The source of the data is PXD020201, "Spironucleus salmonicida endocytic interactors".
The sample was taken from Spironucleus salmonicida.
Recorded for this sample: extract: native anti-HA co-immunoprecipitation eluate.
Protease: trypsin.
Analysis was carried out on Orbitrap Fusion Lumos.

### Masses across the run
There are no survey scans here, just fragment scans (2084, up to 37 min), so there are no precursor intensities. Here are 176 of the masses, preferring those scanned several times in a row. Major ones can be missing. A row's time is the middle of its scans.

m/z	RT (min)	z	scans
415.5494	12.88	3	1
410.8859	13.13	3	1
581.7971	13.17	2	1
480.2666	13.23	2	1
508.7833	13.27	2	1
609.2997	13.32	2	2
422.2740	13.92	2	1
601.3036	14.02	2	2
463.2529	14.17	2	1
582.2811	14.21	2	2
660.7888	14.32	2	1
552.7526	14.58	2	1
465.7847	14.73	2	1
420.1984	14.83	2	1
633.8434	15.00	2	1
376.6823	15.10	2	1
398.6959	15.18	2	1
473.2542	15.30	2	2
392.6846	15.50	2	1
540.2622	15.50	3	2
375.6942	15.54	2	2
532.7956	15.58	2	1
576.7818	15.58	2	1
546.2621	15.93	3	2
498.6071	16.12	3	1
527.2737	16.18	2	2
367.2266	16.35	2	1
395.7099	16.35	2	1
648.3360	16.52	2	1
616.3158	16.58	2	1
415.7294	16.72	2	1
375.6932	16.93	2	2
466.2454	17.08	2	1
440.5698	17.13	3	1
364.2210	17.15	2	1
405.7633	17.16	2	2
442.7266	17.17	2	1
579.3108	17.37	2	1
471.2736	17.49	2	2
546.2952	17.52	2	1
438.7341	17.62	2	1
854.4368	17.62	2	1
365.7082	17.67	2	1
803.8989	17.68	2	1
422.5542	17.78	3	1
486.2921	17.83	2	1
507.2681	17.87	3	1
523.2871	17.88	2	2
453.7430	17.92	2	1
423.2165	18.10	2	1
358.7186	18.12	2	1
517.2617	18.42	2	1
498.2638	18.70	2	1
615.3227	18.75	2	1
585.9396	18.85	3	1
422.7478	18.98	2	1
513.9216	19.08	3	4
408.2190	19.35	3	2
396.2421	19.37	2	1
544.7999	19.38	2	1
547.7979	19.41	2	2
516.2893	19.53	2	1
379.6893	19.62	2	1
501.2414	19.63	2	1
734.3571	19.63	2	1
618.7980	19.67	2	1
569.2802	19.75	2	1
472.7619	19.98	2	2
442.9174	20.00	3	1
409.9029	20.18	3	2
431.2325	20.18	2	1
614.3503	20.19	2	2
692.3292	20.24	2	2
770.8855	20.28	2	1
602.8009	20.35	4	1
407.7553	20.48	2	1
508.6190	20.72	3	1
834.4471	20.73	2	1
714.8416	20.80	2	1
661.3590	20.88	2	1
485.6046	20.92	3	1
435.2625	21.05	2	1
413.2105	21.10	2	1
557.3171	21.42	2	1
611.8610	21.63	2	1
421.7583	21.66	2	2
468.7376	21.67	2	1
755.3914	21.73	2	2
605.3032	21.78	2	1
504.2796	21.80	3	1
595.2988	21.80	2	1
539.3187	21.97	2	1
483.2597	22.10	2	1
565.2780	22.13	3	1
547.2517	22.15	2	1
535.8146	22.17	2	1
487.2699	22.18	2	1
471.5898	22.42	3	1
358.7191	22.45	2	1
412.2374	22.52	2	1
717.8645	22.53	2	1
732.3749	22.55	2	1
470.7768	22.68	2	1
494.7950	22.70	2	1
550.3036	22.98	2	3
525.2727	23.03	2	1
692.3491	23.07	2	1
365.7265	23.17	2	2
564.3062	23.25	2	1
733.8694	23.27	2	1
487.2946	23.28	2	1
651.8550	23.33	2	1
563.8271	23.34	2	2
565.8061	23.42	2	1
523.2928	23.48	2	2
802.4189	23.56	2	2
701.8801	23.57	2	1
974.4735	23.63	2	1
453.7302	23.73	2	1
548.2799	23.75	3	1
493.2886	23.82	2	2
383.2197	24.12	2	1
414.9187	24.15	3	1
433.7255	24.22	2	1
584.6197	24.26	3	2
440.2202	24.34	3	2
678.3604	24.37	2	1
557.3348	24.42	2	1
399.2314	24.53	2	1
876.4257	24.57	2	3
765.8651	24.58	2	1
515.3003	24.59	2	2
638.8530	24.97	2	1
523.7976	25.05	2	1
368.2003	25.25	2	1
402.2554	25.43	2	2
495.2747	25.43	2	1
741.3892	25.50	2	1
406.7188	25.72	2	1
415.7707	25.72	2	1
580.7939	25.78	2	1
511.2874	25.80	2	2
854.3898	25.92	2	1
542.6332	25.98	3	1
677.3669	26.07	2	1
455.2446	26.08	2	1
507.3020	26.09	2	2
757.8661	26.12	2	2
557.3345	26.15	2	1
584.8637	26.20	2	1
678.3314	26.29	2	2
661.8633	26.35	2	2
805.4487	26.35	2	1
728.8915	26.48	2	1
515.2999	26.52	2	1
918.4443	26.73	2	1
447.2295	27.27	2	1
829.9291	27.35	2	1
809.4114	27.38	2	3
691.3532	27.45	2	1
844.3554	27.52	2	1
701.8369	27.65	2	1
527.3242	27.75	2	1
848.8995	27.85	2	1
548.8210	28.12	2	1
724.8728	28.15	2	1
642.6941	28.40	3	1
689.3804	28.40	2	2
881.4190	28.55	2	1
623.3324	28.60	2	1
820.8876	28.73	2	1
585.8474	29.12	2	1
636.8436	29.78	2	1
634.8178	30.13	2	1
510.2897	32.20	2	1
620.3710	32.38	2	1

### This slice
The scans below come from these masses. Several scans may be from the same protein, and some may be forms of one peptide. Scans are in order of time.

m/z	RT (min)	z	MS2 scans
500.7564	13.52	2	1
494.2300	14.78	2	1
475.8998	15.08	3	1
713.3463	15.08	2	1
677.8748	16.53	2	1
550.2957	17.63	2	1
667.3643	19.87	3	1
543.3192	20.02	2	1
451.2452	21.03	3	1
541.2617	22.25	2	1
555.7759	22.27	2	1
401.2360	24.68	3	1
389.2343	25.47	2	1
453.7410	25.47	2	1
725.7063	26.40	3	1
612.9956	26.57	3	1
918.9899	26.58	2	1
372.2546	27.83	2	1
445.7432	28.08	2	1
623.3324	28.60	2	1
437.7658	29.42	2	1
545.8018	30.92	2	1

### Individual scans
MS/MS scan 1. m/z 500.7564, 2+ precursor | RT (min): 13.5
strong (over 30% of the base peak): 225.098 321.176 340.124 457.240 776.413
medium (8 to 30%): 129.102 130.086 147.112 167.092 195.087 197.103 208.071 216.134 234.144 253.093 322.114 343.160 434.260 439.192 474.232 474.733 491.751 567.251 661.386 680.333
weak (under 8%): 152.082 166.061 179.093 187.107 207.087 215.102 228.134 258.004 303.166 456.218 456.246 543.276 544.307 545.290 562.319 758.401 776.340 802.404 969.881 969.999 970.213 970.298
Rank 1: SHDVQISSK - 99%
Fragment matches: 225.10 [b2]; 776.41 [y7]; 457.24 [y8^2]; 321.18 [y3]; 340.12 [b3]; 661.39 [y6]; 343.16 [internal DVQ]; 567.25 [b5]; 234.14 [y2]; 197.10 [a2]; 434.26 [y4]; 147.11 [y1]; 491.75 [p-H2O^2]; 439.19 [b4]; 129.10 [y1-H2O]; 322.11 [b3-H2O]; 680.33 [b6]; 130.09 [y1-NH3]; 253.09 [internal HD]; 216.13 [y2-H2O]; 758.40 [y7-H2O]; 207.09 [b2-H2O]; 187.11 [internal DV-CO]; 456.25 [internal DVQI]; 545.29 [y5-NH3]; 562.32 [y5]; 215.10 [internal DV]; 544.31 [y5-H2O]; 228.13 [internal VQ]; 303.17 [y3-H2O]

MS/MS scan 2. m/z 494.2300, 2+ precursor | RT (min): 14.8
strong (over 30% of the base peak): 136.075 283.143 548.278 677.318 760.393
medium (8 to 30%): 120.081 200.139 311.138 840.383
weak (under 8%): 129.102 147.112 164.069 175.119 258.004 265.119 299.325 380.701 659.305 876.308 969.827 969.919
Rank 1: FYESSQAR - 99%
Fragment matches: 677.32 [y6]; 283.14 [a2]; 548.28 [y5]; 136.08 [imm(Y)]; 120.08 [imm(F)]; 840.38 [y7]; 311.14 [b2]; 175.12 [y1]; 659.31 [y6-H2O]

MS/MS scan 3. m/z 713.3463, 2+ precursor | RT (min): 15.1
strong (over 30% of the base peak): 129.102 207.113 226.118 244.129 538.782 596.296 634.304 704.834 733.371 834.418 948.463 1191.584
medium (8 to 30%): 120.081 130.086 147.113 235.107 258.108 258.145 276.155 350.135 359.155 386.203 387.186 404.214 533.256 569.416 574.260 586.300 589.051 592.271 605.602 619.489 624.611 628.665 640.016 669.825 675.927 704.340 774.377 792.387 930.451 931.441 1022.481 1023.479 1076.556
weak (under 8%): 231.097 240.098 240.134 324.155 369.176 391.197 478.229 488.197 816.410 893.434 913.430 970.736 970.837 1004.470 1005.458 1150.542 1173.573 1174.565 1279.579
Rank 1: SFDKNTVTEQEK - 99%
Fragment matches: 948.46 [y8]; 207.11 [a2]; 634.30 [y5]; 129.10 [y1-H2O]; 834.42 [y7]; 704.83 [p-NH3^2]; 244.13 [internal DK]; 733.37 [y6]; 538.78 [y9^2]; 1191.58 [y10]; 596.30 [y10^2]; 235.11 [b2]; 404.21 [y3]; 592.27 [b5]; 258.15 [y2-H2O]; 387.19 [y3-NH3]; 1076.56 [y9]; 147.11 [y1]; 386.20 [y3-H2O]; 350.14 [b3]; 704.34 [p-H2O^2]; 931.44 [y8-NH3]; 533.26 [y4]; 276.16 [y2]; 792.39 [b7]; 130.09 [y1-NH3]; 669.83 [y11^2]; 258.11 [internal EQ]; 574.26 [b5-H2O]; 774.38 [b7-H2O]; 930.45 [y8-H2O]; 359.16 [internal TEQ]; 120.08 [imm(F)]; 1023.48 [b9+i]; 1022.48 [b9]; 240.10 [internal EQ-H2O]; 478.23 [b4]; 1005.46 [b9-NH3]; 1279.58 [b11]; 231.10 [internal TE]; 1174.57 [y10-NH3]; 1004.47 [b9-H2O]; 893.43 [b8]; 1173.57 [y10-H2O]; 391.20 [internal FDK]; 816.41 [y7-H2O]; 1150.54 [b10]; 488.20 [internal TEQE]

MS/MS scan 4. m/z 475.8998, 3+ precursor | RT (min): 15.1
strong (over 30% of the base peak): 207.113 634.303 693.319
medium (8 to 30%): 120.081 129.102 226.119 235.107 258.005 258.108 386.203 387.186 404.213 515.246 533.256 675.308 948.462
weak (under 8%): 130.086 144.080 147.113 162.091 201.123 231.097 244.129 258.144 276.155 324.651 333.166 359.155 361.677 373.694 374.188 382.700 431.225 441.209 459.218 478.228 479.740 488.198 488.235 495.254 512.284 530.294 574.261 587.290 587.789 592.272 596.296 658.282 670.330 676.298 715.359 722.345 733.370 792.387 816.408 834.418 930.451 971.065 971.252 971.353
Same neutral mass as scan 3, in a different charge state and at about the same time. Recurring here: scan 3's y2, y3, y4, y5, y6, y7, y8 and y10^2.
Rank 1: SFDKNTVTEQEK - 99%
Fragment matches: 634.30 [y5]; 207.11 [a2]; 693.32 [b6]; 387.19 [y3-NH3]; 129.10 [y1-H2O]; 386.20 [y3-H2O]; 675.31 [b6-H2O]; 404.21 [y3]; 235.11 [b2]; 533.26 [y4]; 515.25 [y4-H2O]; 948.46 [y8]; 120.08 [imm(F)]; 258.11 [internal EQ]; 276.16 [y2]; 733.37 [y6]; 592.27 [b5]; 258.14 [y2-H2O]; 244.13 [internal DK]; 834.42 [y7]; 359.16 [internal TEQ]; 676.30 [b6-NH3]; 231.10 [internal TE]; 201.12 [internal TV]; 459.22 [internal DKNT]; 596.30 [y10^2]; 488.20 [internal TEQE]; 147.11 [y1]; 574.26 [b5-H2O]; 587.79 [y10-H2O^2+i]; 587.29 [y10-H2O^2]; 930.45 [y8-H2O]; 816.41 [y7-H2O]; 130.09 [y1-NH3]; 478.23 [b4]; 715.36 [y6-H2O]; 792.39 [b7]

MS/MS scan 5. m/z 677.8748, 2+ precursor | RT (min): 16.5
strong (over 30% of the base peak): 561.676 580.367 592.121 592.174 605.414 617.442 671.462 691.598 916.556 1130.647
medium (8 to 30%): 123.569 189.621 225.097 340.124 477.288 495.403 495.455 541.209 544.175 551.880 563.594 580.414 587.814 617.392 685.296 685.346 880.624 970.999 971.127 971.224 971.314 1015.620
Compared with scan 1, this peptide measures about 354.24 Da heavier. Recurring here: scan 1's b2 and b3. Shifted by that mass: that scan's y5 to 916.56 (y8 here), y6 to 1015.62 (y9 here), y7 to 1130.65 (y10 here).
Rank 1: SHDVQISSKVVR - 90%
Fragment matches: 1130.65 [y10]; 916.56 [y8]; 225.10 [b2]; 340.12 [b3]; 1015.62 [y9]

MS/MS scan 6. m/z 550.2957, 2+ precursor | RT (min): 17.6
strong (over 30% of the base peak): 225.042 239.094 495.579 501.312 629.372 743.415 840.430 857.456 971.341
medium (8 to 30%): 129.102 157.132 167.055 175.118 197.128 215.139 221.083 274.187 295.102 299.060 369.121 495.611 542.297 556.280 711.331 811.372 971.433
Rank 1: ELNNQNIVR - 99%
Fragment matches: 857.46 [y7]; 501.31 [y4]; 743.42 [y6]; 629.37 [y5]; 840.43 [y7-NH3]; 175.12 [y1]; 215.14 [a2]; 274.19 [y2]

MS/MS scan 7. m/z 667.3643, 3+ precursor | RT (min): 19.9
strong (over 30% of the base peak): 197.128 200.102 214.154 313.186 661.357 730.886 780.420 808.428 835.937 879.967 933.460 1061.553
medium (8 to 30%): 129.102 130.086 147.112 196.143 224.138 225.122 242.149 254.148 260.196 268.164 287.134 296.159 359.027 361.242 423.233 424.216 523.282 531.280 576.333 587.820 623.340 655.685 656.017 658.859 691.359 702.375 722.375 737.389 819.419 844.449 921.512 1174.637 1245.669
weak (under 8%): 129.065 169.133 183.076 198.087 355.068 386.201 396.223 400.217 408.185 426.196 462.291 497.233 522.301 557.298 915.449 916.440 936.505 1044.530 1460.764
Rank 1: QLAQVGSAAIKNQDNTTIK - 99%
Fragment matches: 730.89 [y14^2]; 661.36 [p-H2O^3]; 933.46 [y8]; 879.97 [y17^2]; 214.15 [a2]; 1061.55 [y9]; 780.42 [y15^2]; 200.10 [internal AQ]; 313.19 [b3]; 808.43 [b9-H2O]; 835.94 [y16-NH3^2]; 129.10 [y1-H2O]; 296.16 [b3-NH3]; 424.22 [b4-NH3]; 242.15 [b2]; 576.33 [y5]; 1174.64 [y10]; 921.51 [b10-H2O]; 722.38 [y14-NH3^2]; 531.28 [y9^2]; 287.13 [internal GSAA]; 147.11 [y1]; 844.45 [y16^2]; 691.36 [y6]; 224.14 [b2-H2O]; 819.42 [y7]; 658.86 [y12^2]; 702.38 [y13^2]; 260.20 [y2]; 737.39 [b8-H2O]; 587.82 [y10^2]; 423.23 [b4-H2O]; 361.24 [y3]; 130.09 [y1-NH3]; 1245.67 [y11]; 623.34 [y11^2]; 225.12 [b2-NH3]; 523.28 [b5-NH3]; 916.44 [y8-NH3]; 522.30 [b5-H2O]; 915.45 [y8-H2O]; 936.51 [y18^2]; 1044.53 [y9-NH3]; 1460.76 [y14]; 462.29 [y4]

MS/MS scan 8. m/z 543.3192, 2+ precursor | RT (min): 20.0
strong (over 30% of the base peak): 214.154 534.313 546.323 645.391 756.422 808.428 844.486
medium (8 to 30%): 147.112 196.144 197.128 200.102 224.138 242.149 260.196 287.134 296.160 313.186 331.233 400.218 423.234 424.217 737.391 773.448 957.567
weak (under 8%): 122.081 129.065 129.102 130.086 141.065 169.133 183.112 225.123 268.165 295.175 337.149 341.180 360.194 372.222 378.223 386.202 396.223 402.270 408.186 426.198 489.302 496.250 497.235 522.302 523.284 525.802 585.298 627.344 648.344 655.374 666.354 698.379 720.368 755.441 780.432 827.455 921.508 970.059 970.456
Relative to scan 7, this peptide measures about 914.45 Da lighter. Recurring here: scan 7's b2, b3, y1 and y2. Shifted by that mass: scan 7's y14 to 546.32 (y6 here).
Rank 1: QLAQVGSAAIK - 99%
Fragment matches: 844.49 [y9]; 546.32 [y6]; 534.31 [p-H2O^2]; 645.39 [y7]; 808.43 [b9-H2O]; 756.42 [y8-NH3]; 214.15 [a2]; 313.19 [b3]; 773.45 [y8]; 296.16 [b3-NH3]; 200.10 [internal AQ]; 424.22 [b4-NH3]; 242.15 [b2]; 737.39 [b8-H2O]; 260.20 [y2]; 224.14 [b2-H2O]; 147.11 [y1]; 287.13 [internal GSAA]; 423.23 [b4-H2O]; 957.57 [y10]; 331.23 [y3]; 921.51 [b10-H2O]; 489.30 [y5]; 225.12 [b2-NH3]; 295.18 [b3-H2O]; 755.44 [y8-H2O]; 523.28 [b5-NH3]; 402.27 [y4]; 378.22 [y8-H2O^2]; 130.09 [y1-NH3]; 522.30 [b5-H2O]; 666.35 [b7-H2O]; 827.46 [y9-NH3]; 129.10 [y1-H2O]

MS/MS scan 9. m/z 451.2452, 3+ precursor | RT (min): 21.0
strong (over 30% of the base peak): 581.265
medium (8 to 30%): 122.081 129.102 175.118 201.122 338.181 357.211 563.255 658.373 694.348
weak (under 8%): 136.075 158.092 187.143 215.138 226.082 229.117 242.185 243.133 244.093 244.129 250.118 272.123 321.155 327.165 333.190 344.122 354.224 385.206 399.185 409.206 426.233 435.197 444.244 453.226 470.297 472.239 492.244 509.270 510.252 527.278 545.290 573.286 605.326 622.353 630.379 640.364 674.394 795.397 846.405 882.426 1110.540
Rank 1: IKDISTIENYR - 99%
Fragment matches: 581.27 [y4]; 694.35 [y5]; 563.26 [y4-H2O]; 201.12 [internal IS]; 658.37 [b6]; 175.12 [y1]; 338.18 [y2]; 357.21 [b3]; 640.36 [b6-H2O]; 321.16 [y2-NH3]; 435.20 [y3-NH3]; 136.08 [imm(Y)]; 187.14 [internal TI-CO]; 229.12 [internal DI]; 795.40 [y6]; 470.30 [b4]; 630.38 [a6]; 242.19 [b2]; 215.14 [internal TI]; 158.09 [y1-NH3]; 444.24 [internal KDIS]; 226.08 [internal EN-H2O]; 244.13 [internal KD]; 882.43 [y7]; 244.09 [internal EN]; 1110.54 [y9]; 243.13 [internal IE]

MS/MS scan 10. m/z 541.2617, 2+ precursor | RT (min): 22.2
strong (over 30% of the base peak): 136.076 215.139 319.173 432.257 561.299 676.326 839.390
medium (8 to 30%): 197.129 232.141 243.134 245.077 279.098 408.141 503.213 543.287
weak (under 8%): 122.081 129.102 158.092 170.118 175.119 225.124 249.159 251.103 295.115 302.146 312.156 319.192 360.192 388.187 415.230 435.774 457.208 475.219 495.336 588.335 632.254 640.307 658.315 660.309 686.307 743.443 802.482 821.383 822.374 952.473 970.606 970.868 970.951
Rank 1: ELYDEISGR - 99%
Fragment matches: 839.39 [y7]; 676.33 [y6]; 561.30 [y5]; 215.14 [a2]; 136.08 [imm(Y)]; 432.26 [y4]; 319.17 [y3]; 279.10 [internal YD]; 243.13 [b2]; 408.14 [internal YDE]; 245.08 [internal DE]; 543.29 [y5-H2O]; 232.14 [y2]; 503.21 [b4-H2O]; 658.32 [y6-H2O]; 821.38 [y7-H2O]; 225.12 [b2-H2O]; 251.10 [internal YD-CO]; 388.19 [b3-H2O]; 302.15 [y3-NH3]; 175.12 [y1]; 952.47 [y8]; 158.09 [y1-NH3]; 415.23 [y4-NH3]; 632.25 [b5-H2O]

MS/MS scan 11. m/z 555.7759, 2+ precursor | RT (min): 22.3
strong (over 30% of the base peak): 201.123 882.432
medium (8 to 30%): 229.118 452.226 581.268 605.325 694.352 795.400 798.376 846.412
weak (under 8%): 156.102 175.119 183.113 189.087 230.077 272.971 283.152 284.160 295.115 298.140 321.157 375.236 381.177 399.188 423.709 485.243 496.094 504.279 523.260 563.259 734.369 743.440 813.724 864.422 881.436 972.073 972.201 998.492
Relative to scan 9, this peptide measures about 241.18 Da lighter. Recurring here: that scan's y1, y4, y5, y6 and y7. Shifted by that mass: that scan's b4 to 229.12 (b2 here).
Rank 1: DISTIENYR - 99%
Fragment matches: 882.43 [y7]; 201.12 [a2]; 581.27 [y4]; 694.35 [y5]; 795.40 [y6]; 452.23 [y3]; 229.12 [b2]; 864.42 [y7-H2O]; 399.19 [b4-H2O]; 175.12 [y1]; 298.14 [b3-H2O]; 189.09 [internal ST]; 563.26 [y4-H2O]; 321.16 [y2-NH3]

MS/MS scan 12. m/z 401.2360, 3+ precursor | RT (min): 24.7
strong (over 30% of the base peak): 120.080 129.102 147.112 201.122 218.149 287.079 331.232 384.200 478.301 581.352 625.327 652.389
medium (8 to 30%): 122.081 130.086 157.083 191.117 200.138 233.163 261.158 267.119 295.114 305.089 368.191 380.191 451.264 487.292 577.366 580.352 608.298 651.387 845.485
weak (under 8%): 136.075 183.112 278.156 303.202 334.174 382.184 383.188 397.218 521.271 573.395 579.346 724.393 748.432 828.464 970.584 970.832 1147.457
Rank 1: DIKPGNVFLAK - 99%
Fragment matches: 120.08 [imm(F)]; 201.12 [a2]; 478.30 [y4]; 218.15 [y2]; 129.10 [y1-H2O]; 331.23 [y3]; 147.11 [y1]; 625.33 [b6]; 845.49 [y8]; 130.09 [y1-NH3]; 233.16 [internal FL-CO]; 608.30 [b6-NH3]; 261.16 [internal FL]; 487.29 [y9^2]; 368.19 [internal PGNV]; 200.14 [y2-H2O]; 577.37 [y5]; 397.22 [internal KPGN]; 828.46 [y8-NH3]; 724.39 [b7]; 748.43 [y7]

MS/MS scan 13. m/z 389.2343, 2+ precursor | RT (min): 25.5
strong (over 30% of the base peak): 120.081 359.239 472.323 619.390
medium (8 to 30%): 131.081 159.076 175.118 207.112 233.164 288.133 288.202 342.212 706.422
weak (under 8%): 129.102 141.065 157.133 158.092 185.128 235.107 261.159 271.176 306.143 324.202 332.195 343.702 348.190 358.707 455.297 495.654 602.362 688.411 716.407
Rank 1: ASFIALR - 99%
Fragment matches: 472.32 [y4]; 359.24 [y3]; 619.39 [y5]; 120.08 [imm(F)]; 706.42 [y6]; 233.16 [internal FI-CO]; 175.12 [y1]; 207.11 [internal SF-CO]; 288.13 [b3-H2O]; 131.08 [a2]; 159.08 [b2]; 288.20 [y2]; 342.21 [y3-NH3]; 271.18 [y2-NH3]; 261.16 [internal FI]; 185.13 [internal IA]; 688.41 [y6-H2O]; 157.13 [internal IA-CO]; 235.11 [internal SF]; 332.20 [internal FIA]; 158.09 [y1-NH3]; 455.30 [y4-NH3]; 306.14 [b3]; 348.19 [internal SFI]; 141.07 [b2-H2O]; 602.36 [y5-NH3]

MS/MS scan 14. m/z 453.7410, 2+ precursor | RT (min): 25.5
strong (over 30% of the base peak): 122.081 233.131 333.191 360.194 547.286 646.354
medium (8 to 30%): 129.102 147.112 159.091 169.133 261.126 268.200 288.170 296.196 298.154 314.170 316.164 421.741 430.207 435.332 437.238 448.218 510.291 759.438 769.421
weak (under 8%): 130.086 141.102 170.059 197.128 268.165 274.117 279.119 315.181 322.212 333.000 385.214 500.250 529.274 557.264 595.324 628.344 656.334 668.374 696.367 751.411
Rank 1: M[Oxidation]LVVDWK - 99%
Fragment matches: 333.19 [y2]; 233.13 [a2]; 646.35 [y5]; 547.29 [y4]; 360.19 [b3]; 261.13 [b2]; 421.74 [p-CH4SO^2]; 510.29 [b5-CH4SO]; 448.22 [y3]; 159.09 [imm(W)]; 316.16 [y2-NH3]; 296.20 [b3-CH4SO]; 147.11 [y1]; 314.17 [internal VVD]; 129.10 [y1-H2O]; 759.44 [y6]; 430.21 [y3-H2O]; 197.13 [b2-CH4SO]; 130.09 [y1-NH3]; 315.18 [y2-H2O]; 696.37 [b6-CH4SO]; 529.27 [y4-H2O]; 628.34 [y5-H2O]; 500.25 [internal VVDW]

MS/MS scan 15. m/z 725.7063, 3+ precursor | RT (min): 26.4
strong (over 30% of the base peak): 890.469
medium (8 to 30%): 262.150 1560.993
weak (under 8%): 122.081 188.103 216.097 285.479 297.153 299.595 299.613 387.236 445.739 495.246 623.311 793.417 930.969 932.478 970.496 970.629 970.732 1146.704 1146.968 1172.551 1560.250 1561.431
Rank 1: NTVTEQEKQNLPGLFVDSR - 90%
Fragment matches: 890.47 [y8]; 262.15 [y2]; 623.31 [y5]; 216.10 [b2]; 930.97 [y16^2]; 445.74 [y8^2]; 793.42 [y7]; 1172.55 [b10]; 297.15 [b3-H2O]; 188.10 [a2]

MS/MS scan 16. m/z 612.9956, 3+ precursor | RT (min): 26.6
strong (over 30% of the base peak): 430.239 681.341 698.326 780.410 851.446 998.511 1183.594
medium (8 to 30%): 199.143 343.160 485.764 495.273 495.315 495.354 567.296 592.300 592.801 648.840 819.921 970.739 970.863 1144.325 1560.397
Rank 1: VVLNDIGQFAVNHPTGR - 99%
Fragment matches: 1183.59 [y11]; 998.51 [y9]; 430.24 [y4]; 851.45 [y8]; 780.41 [y7]; 681.34 [y6]; 592.80 [y11^2+i]; 819.92 [y15^2]; 343.16 [internal LND]; 592.30 [y11^2]; 567.30 [y5]; 648.84 [y12^2]; 199.14 [b2]

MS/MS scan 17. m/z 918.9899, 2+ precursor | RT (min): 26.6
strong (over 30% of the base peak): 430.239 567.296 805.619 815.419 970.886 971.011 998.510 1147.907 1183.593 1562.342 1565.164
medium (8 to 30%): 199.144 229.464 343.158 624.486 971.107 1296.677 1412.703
The same neutral mass as scan 16, in a different charge state and at about the same time. Recurring here: that scan's b2, y4, y5, y9 and y11.
Rank 1: VVLNDIGQFAVNHPTGR - 90%
Fragment matches: 1183.59 [y11]; 430.24 [y4]; 998.51 [y9]; 567.30 [y5]; 1296.68 [y12]; 199.14 [b2]; 343.16 [internal LND]

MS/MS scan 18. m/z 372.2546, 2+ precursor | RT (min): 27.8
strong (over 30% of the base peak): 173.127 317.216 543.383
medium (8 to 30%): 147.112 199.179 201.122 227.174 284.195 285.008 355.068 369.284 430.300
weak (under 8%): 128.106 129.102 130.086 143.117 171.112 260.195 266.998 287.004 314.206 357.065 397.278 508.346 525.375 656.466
Rank 1: SILLGLK - 90%
Fragment matches: 173.13 [a2]; 543.38 [y5]; 317.22 [y3]; 430.30 [y4]; 284.20 [internal LLG]; 201.12 [b2]; 147.11 [y1]; 199.18 [internal IL-CO]; 227.17 [internal IL]; 260.20 [y2]; 129.10 [y1-H2O]; 397.28 [internal ILLG]; 130.09 [y1-NH3]; 314.21 [b3]; 656.47 [y6]; 143.12 [internal LG-CO]; 171.11 [internal LG]

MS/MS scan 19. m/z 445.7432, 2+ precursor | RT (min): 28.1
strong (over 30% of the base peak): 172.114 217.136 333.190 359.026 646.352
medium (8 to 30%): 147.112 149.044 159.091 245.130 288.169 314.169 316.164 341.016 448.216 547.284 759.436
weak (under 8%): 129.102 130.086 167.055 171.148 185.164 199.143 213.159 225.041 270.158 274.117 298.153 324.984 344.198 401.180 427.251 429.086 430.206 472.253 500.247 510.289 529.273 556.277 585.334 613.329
Against scan 14, the neutral mass is about 16.00 Da lighter. The peaks in common include scan 14's y1, y2, y3, y4, y5 and y6. Moved by the same mass: that scan's b2 to 245.13, b3 to 344.20.
Rank 1: MLVVDWK - 99%
Fragment matches: 217.14 [a2]; 333.19 [y2]; 646.35 [y5]; 547.28 [y4]; 759.44 [y6]; 245.13 [b2]; 448.22 [y3]; 314.17 [internal VVD]; 159.09 [imm(W)]; 316.16 [y2-NH3]; 147.11 [y1]; 171.15 [internal VV-CO]; 185.16 [internal LV-CO]; 213.16 [internal LV]; 344.20 [b3]; 129.10 [y1-H2O]; 427.25 [internal LVVD]; 130.09 [y1-NH3]; 500.25 [internal VVDW]; 199.14 [internal VV]; 401.18 [internal VDW]; 430.21 [y3-H2O]; 529.27 [y4-H2O]

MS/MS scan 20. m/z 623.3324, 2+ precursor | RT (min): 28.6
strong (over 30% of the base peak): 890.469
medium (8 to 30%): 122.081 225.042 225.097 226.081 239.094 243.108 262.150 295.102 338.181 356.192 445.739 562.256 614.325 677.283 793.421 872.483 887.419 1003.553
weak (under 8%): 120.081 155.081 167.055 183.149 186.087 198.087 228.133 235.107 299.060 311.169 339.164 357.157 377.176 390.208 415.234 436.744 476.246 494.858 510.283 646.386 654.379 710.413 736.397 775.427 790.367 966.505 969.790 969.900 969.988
Against scan 15, this peptide measures about 929.45 Da lighter. The peaks in common include scan 15's y2, y7, y8 and y8^2. Shifted by that mass: that scan's b10 to 243.11 (b2 here).
Rank 1: QNLPGLFVDSR - 99%
Fragment matches: 890.47 [y8]; 262.15 [y2]; 243.11 [b2]; 225.10 [b2-H2O]; 793.42 [y7]; 614.33 [p-H2O^2]; 1003.55 [y9]; 226.08 [b2-NH3]; 338.18 [b3-H2O]; 356.19 [b3]; 445.74 [y8^2]; 966.51 [b9-H2O]; 736.40 [y6]; 339.16 [b3-NH3]; 228.13 [internal NL]; 377.18 [y3]; 120.08 [imm(F)]; 476.25 [y4]; 415.23 [internal PGLF]; 155.08 [internal PG]
Another precursor seems to contribute: GQSFILDESPLDGDNTR, 3+, precursor 621.96. Ions: 186.09 [b2]; 390.21 [y3]; 562.26 [y5]; 677.28 [y6]; 790.37 [y7]; 887.42 [y8]

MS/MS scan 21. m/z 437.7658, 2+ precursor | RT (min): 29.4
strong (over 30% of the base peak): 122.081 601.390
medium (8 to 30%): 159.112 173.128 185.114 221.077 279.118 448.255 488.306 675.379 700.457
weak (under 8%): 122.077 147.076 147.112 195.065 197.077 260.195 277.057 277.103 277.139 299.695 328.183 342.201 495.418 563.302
Rank 1: SSVIDLLK - 99%
Fragment matches: 601.39 [y5]; 700.46 [y6]; 488.31 [y4]; 342.20 [internal IDL]; 147.11 [y1]; 328.18 [internal VID]; 260.20 [y2]; 147.08 [a2]

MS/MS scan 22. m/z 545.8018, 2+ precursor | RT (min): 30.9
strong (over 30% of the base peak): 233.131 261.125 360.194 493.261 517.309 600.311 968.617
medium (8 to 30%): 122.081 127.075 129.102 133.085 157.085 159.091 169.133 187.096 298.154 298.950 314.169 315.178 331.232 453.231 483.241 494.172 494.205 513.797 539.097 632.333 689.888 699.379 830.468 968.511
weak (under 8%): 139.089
Compared with scan 14, the neutral mass is about 184.12 Da heavier. Shared peaks include scan 14's b2 and b3. Moved by the same mass: scan 14's y1 to 331.23 (y3 here), y2 to 517.31 (y4 here), y3 to 632.33 (y5 here), y5 to 830.47 (y7 here).
Rank 1: M[Oxidation]LVVDWKAI - 99%
Fragment matches: 233.13 [a2]; 360.19 [b3]; 517.31 [y4]; 261.13 [b2]; 331.23 [y3]; 830.47 [y7]; 513.80 [p-CH4SO^2]; 159.09 [imm(W)]; 632.33 [y5]; 315.18 [internal WK]; 314.17 [internal VVD]

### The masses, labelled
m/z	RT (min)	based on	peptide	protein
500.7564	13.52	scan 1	SHDVQISSK	Vacuolar ATP synthase subunit H (V6LXY0)
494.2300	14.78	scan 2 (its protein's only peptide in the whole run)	FYESSQAR	Uncharacterized protein (A0A9P8S133) (rests on one peptide)
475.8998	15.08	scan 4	SFDKNTVTEQEK	Vacuolar ATP synthase subunit H (V6LXY0)
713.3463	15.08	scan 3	SFDKNTVTEQEK	Vacuolar ATP synthase subunit H (V6LXY0)
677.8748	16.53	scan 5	SHDVQISSKVVR	Vacuolar ATP synthase subunit H (V6LXY0)
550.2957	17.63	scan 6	ELNNQNIVR	non-specific serine/threonine protein kinase (V6LS69)
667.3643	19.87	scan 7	QLAQVGSAAIKNQDNTTIK	Vacuolar ATP synthase subunit H (V6LXY0)
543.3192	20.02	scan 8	QLAQVGSAAIK	Vacuolar ATP synthase subunit H (V6LXY0)
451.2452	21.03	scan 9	IKDISTIENYR	Vacuolar ATP synthase subunit H (V6LXY0)
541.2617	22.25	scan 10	ELYDEISGR	Vacuolar ATP synthase subunit H (V6LXY0)
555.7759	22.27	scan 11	DISTIENYR	Vacuolar ATP synthase subunit H (V6LXY0)
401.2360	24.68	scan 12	DIKPGNVFLAK	non-specific serine/threonine protein kinase (V6LS69)
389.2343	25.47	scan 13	ASFIALR	Vacuolar ATP synthase subunit H (V6LXY0)
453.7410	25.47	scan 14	M[Oxidation]LVVDWK	Vacuolar ATP synthase subunit H (V6LXY0)
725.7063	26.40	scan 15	NTVTEQEKQNLPGLFVDSR	Vacuolar ATP synthase subunit H (V6LXY0)
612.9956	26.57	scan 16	VVLNDIGQFAVNHPTGR	Vacuolar ATP synthase subunit H (V6LXY0)
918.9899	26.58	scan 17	VVLNDIGQFAVNHPTGR	Vacuolar ATP synthase subunit H (V6LXY0)
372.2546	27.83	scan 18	SILLGLK	Vacuolar ATP synthase subunit H (V6LXY0)
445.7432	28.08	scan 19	MLVVDWK	Vacuolar ATP synthase subunit H (V6LXY0)
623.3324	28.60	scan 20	QNLPGLFVDSR	Vacuolar ATP synthase subunit H (V6LXY0)
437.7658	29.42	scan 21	SSVIDLLK	non-specific serine/threonine protein kinase (V6LS69)
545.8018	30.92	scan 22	M[Oxidation]LVVDWKAI	Vacuolar ATP synthase subunit H (V6LXY0)

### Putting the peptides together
- Scans 1, 3, 4, 5, 7, 8, 9, 10, 11, 13, 14, 15, 16, 17, 18, 19, 20 and 22: 15 peptides of Vacuolar ATP synthase subunit H (SS50377_14227, V6LXY0). These scans cover residues 9-31, 57-63, 213-231, 269-288, 325-360 and 395-403 of its 403 residues.
- Scans 6, 12 and 21: 3 peptides of non-specific serine/threonine protein kinase (SS50377_12405, V6LS69). These scans cover residues 63-71, 146-156 and 264-271 of its 362 residues.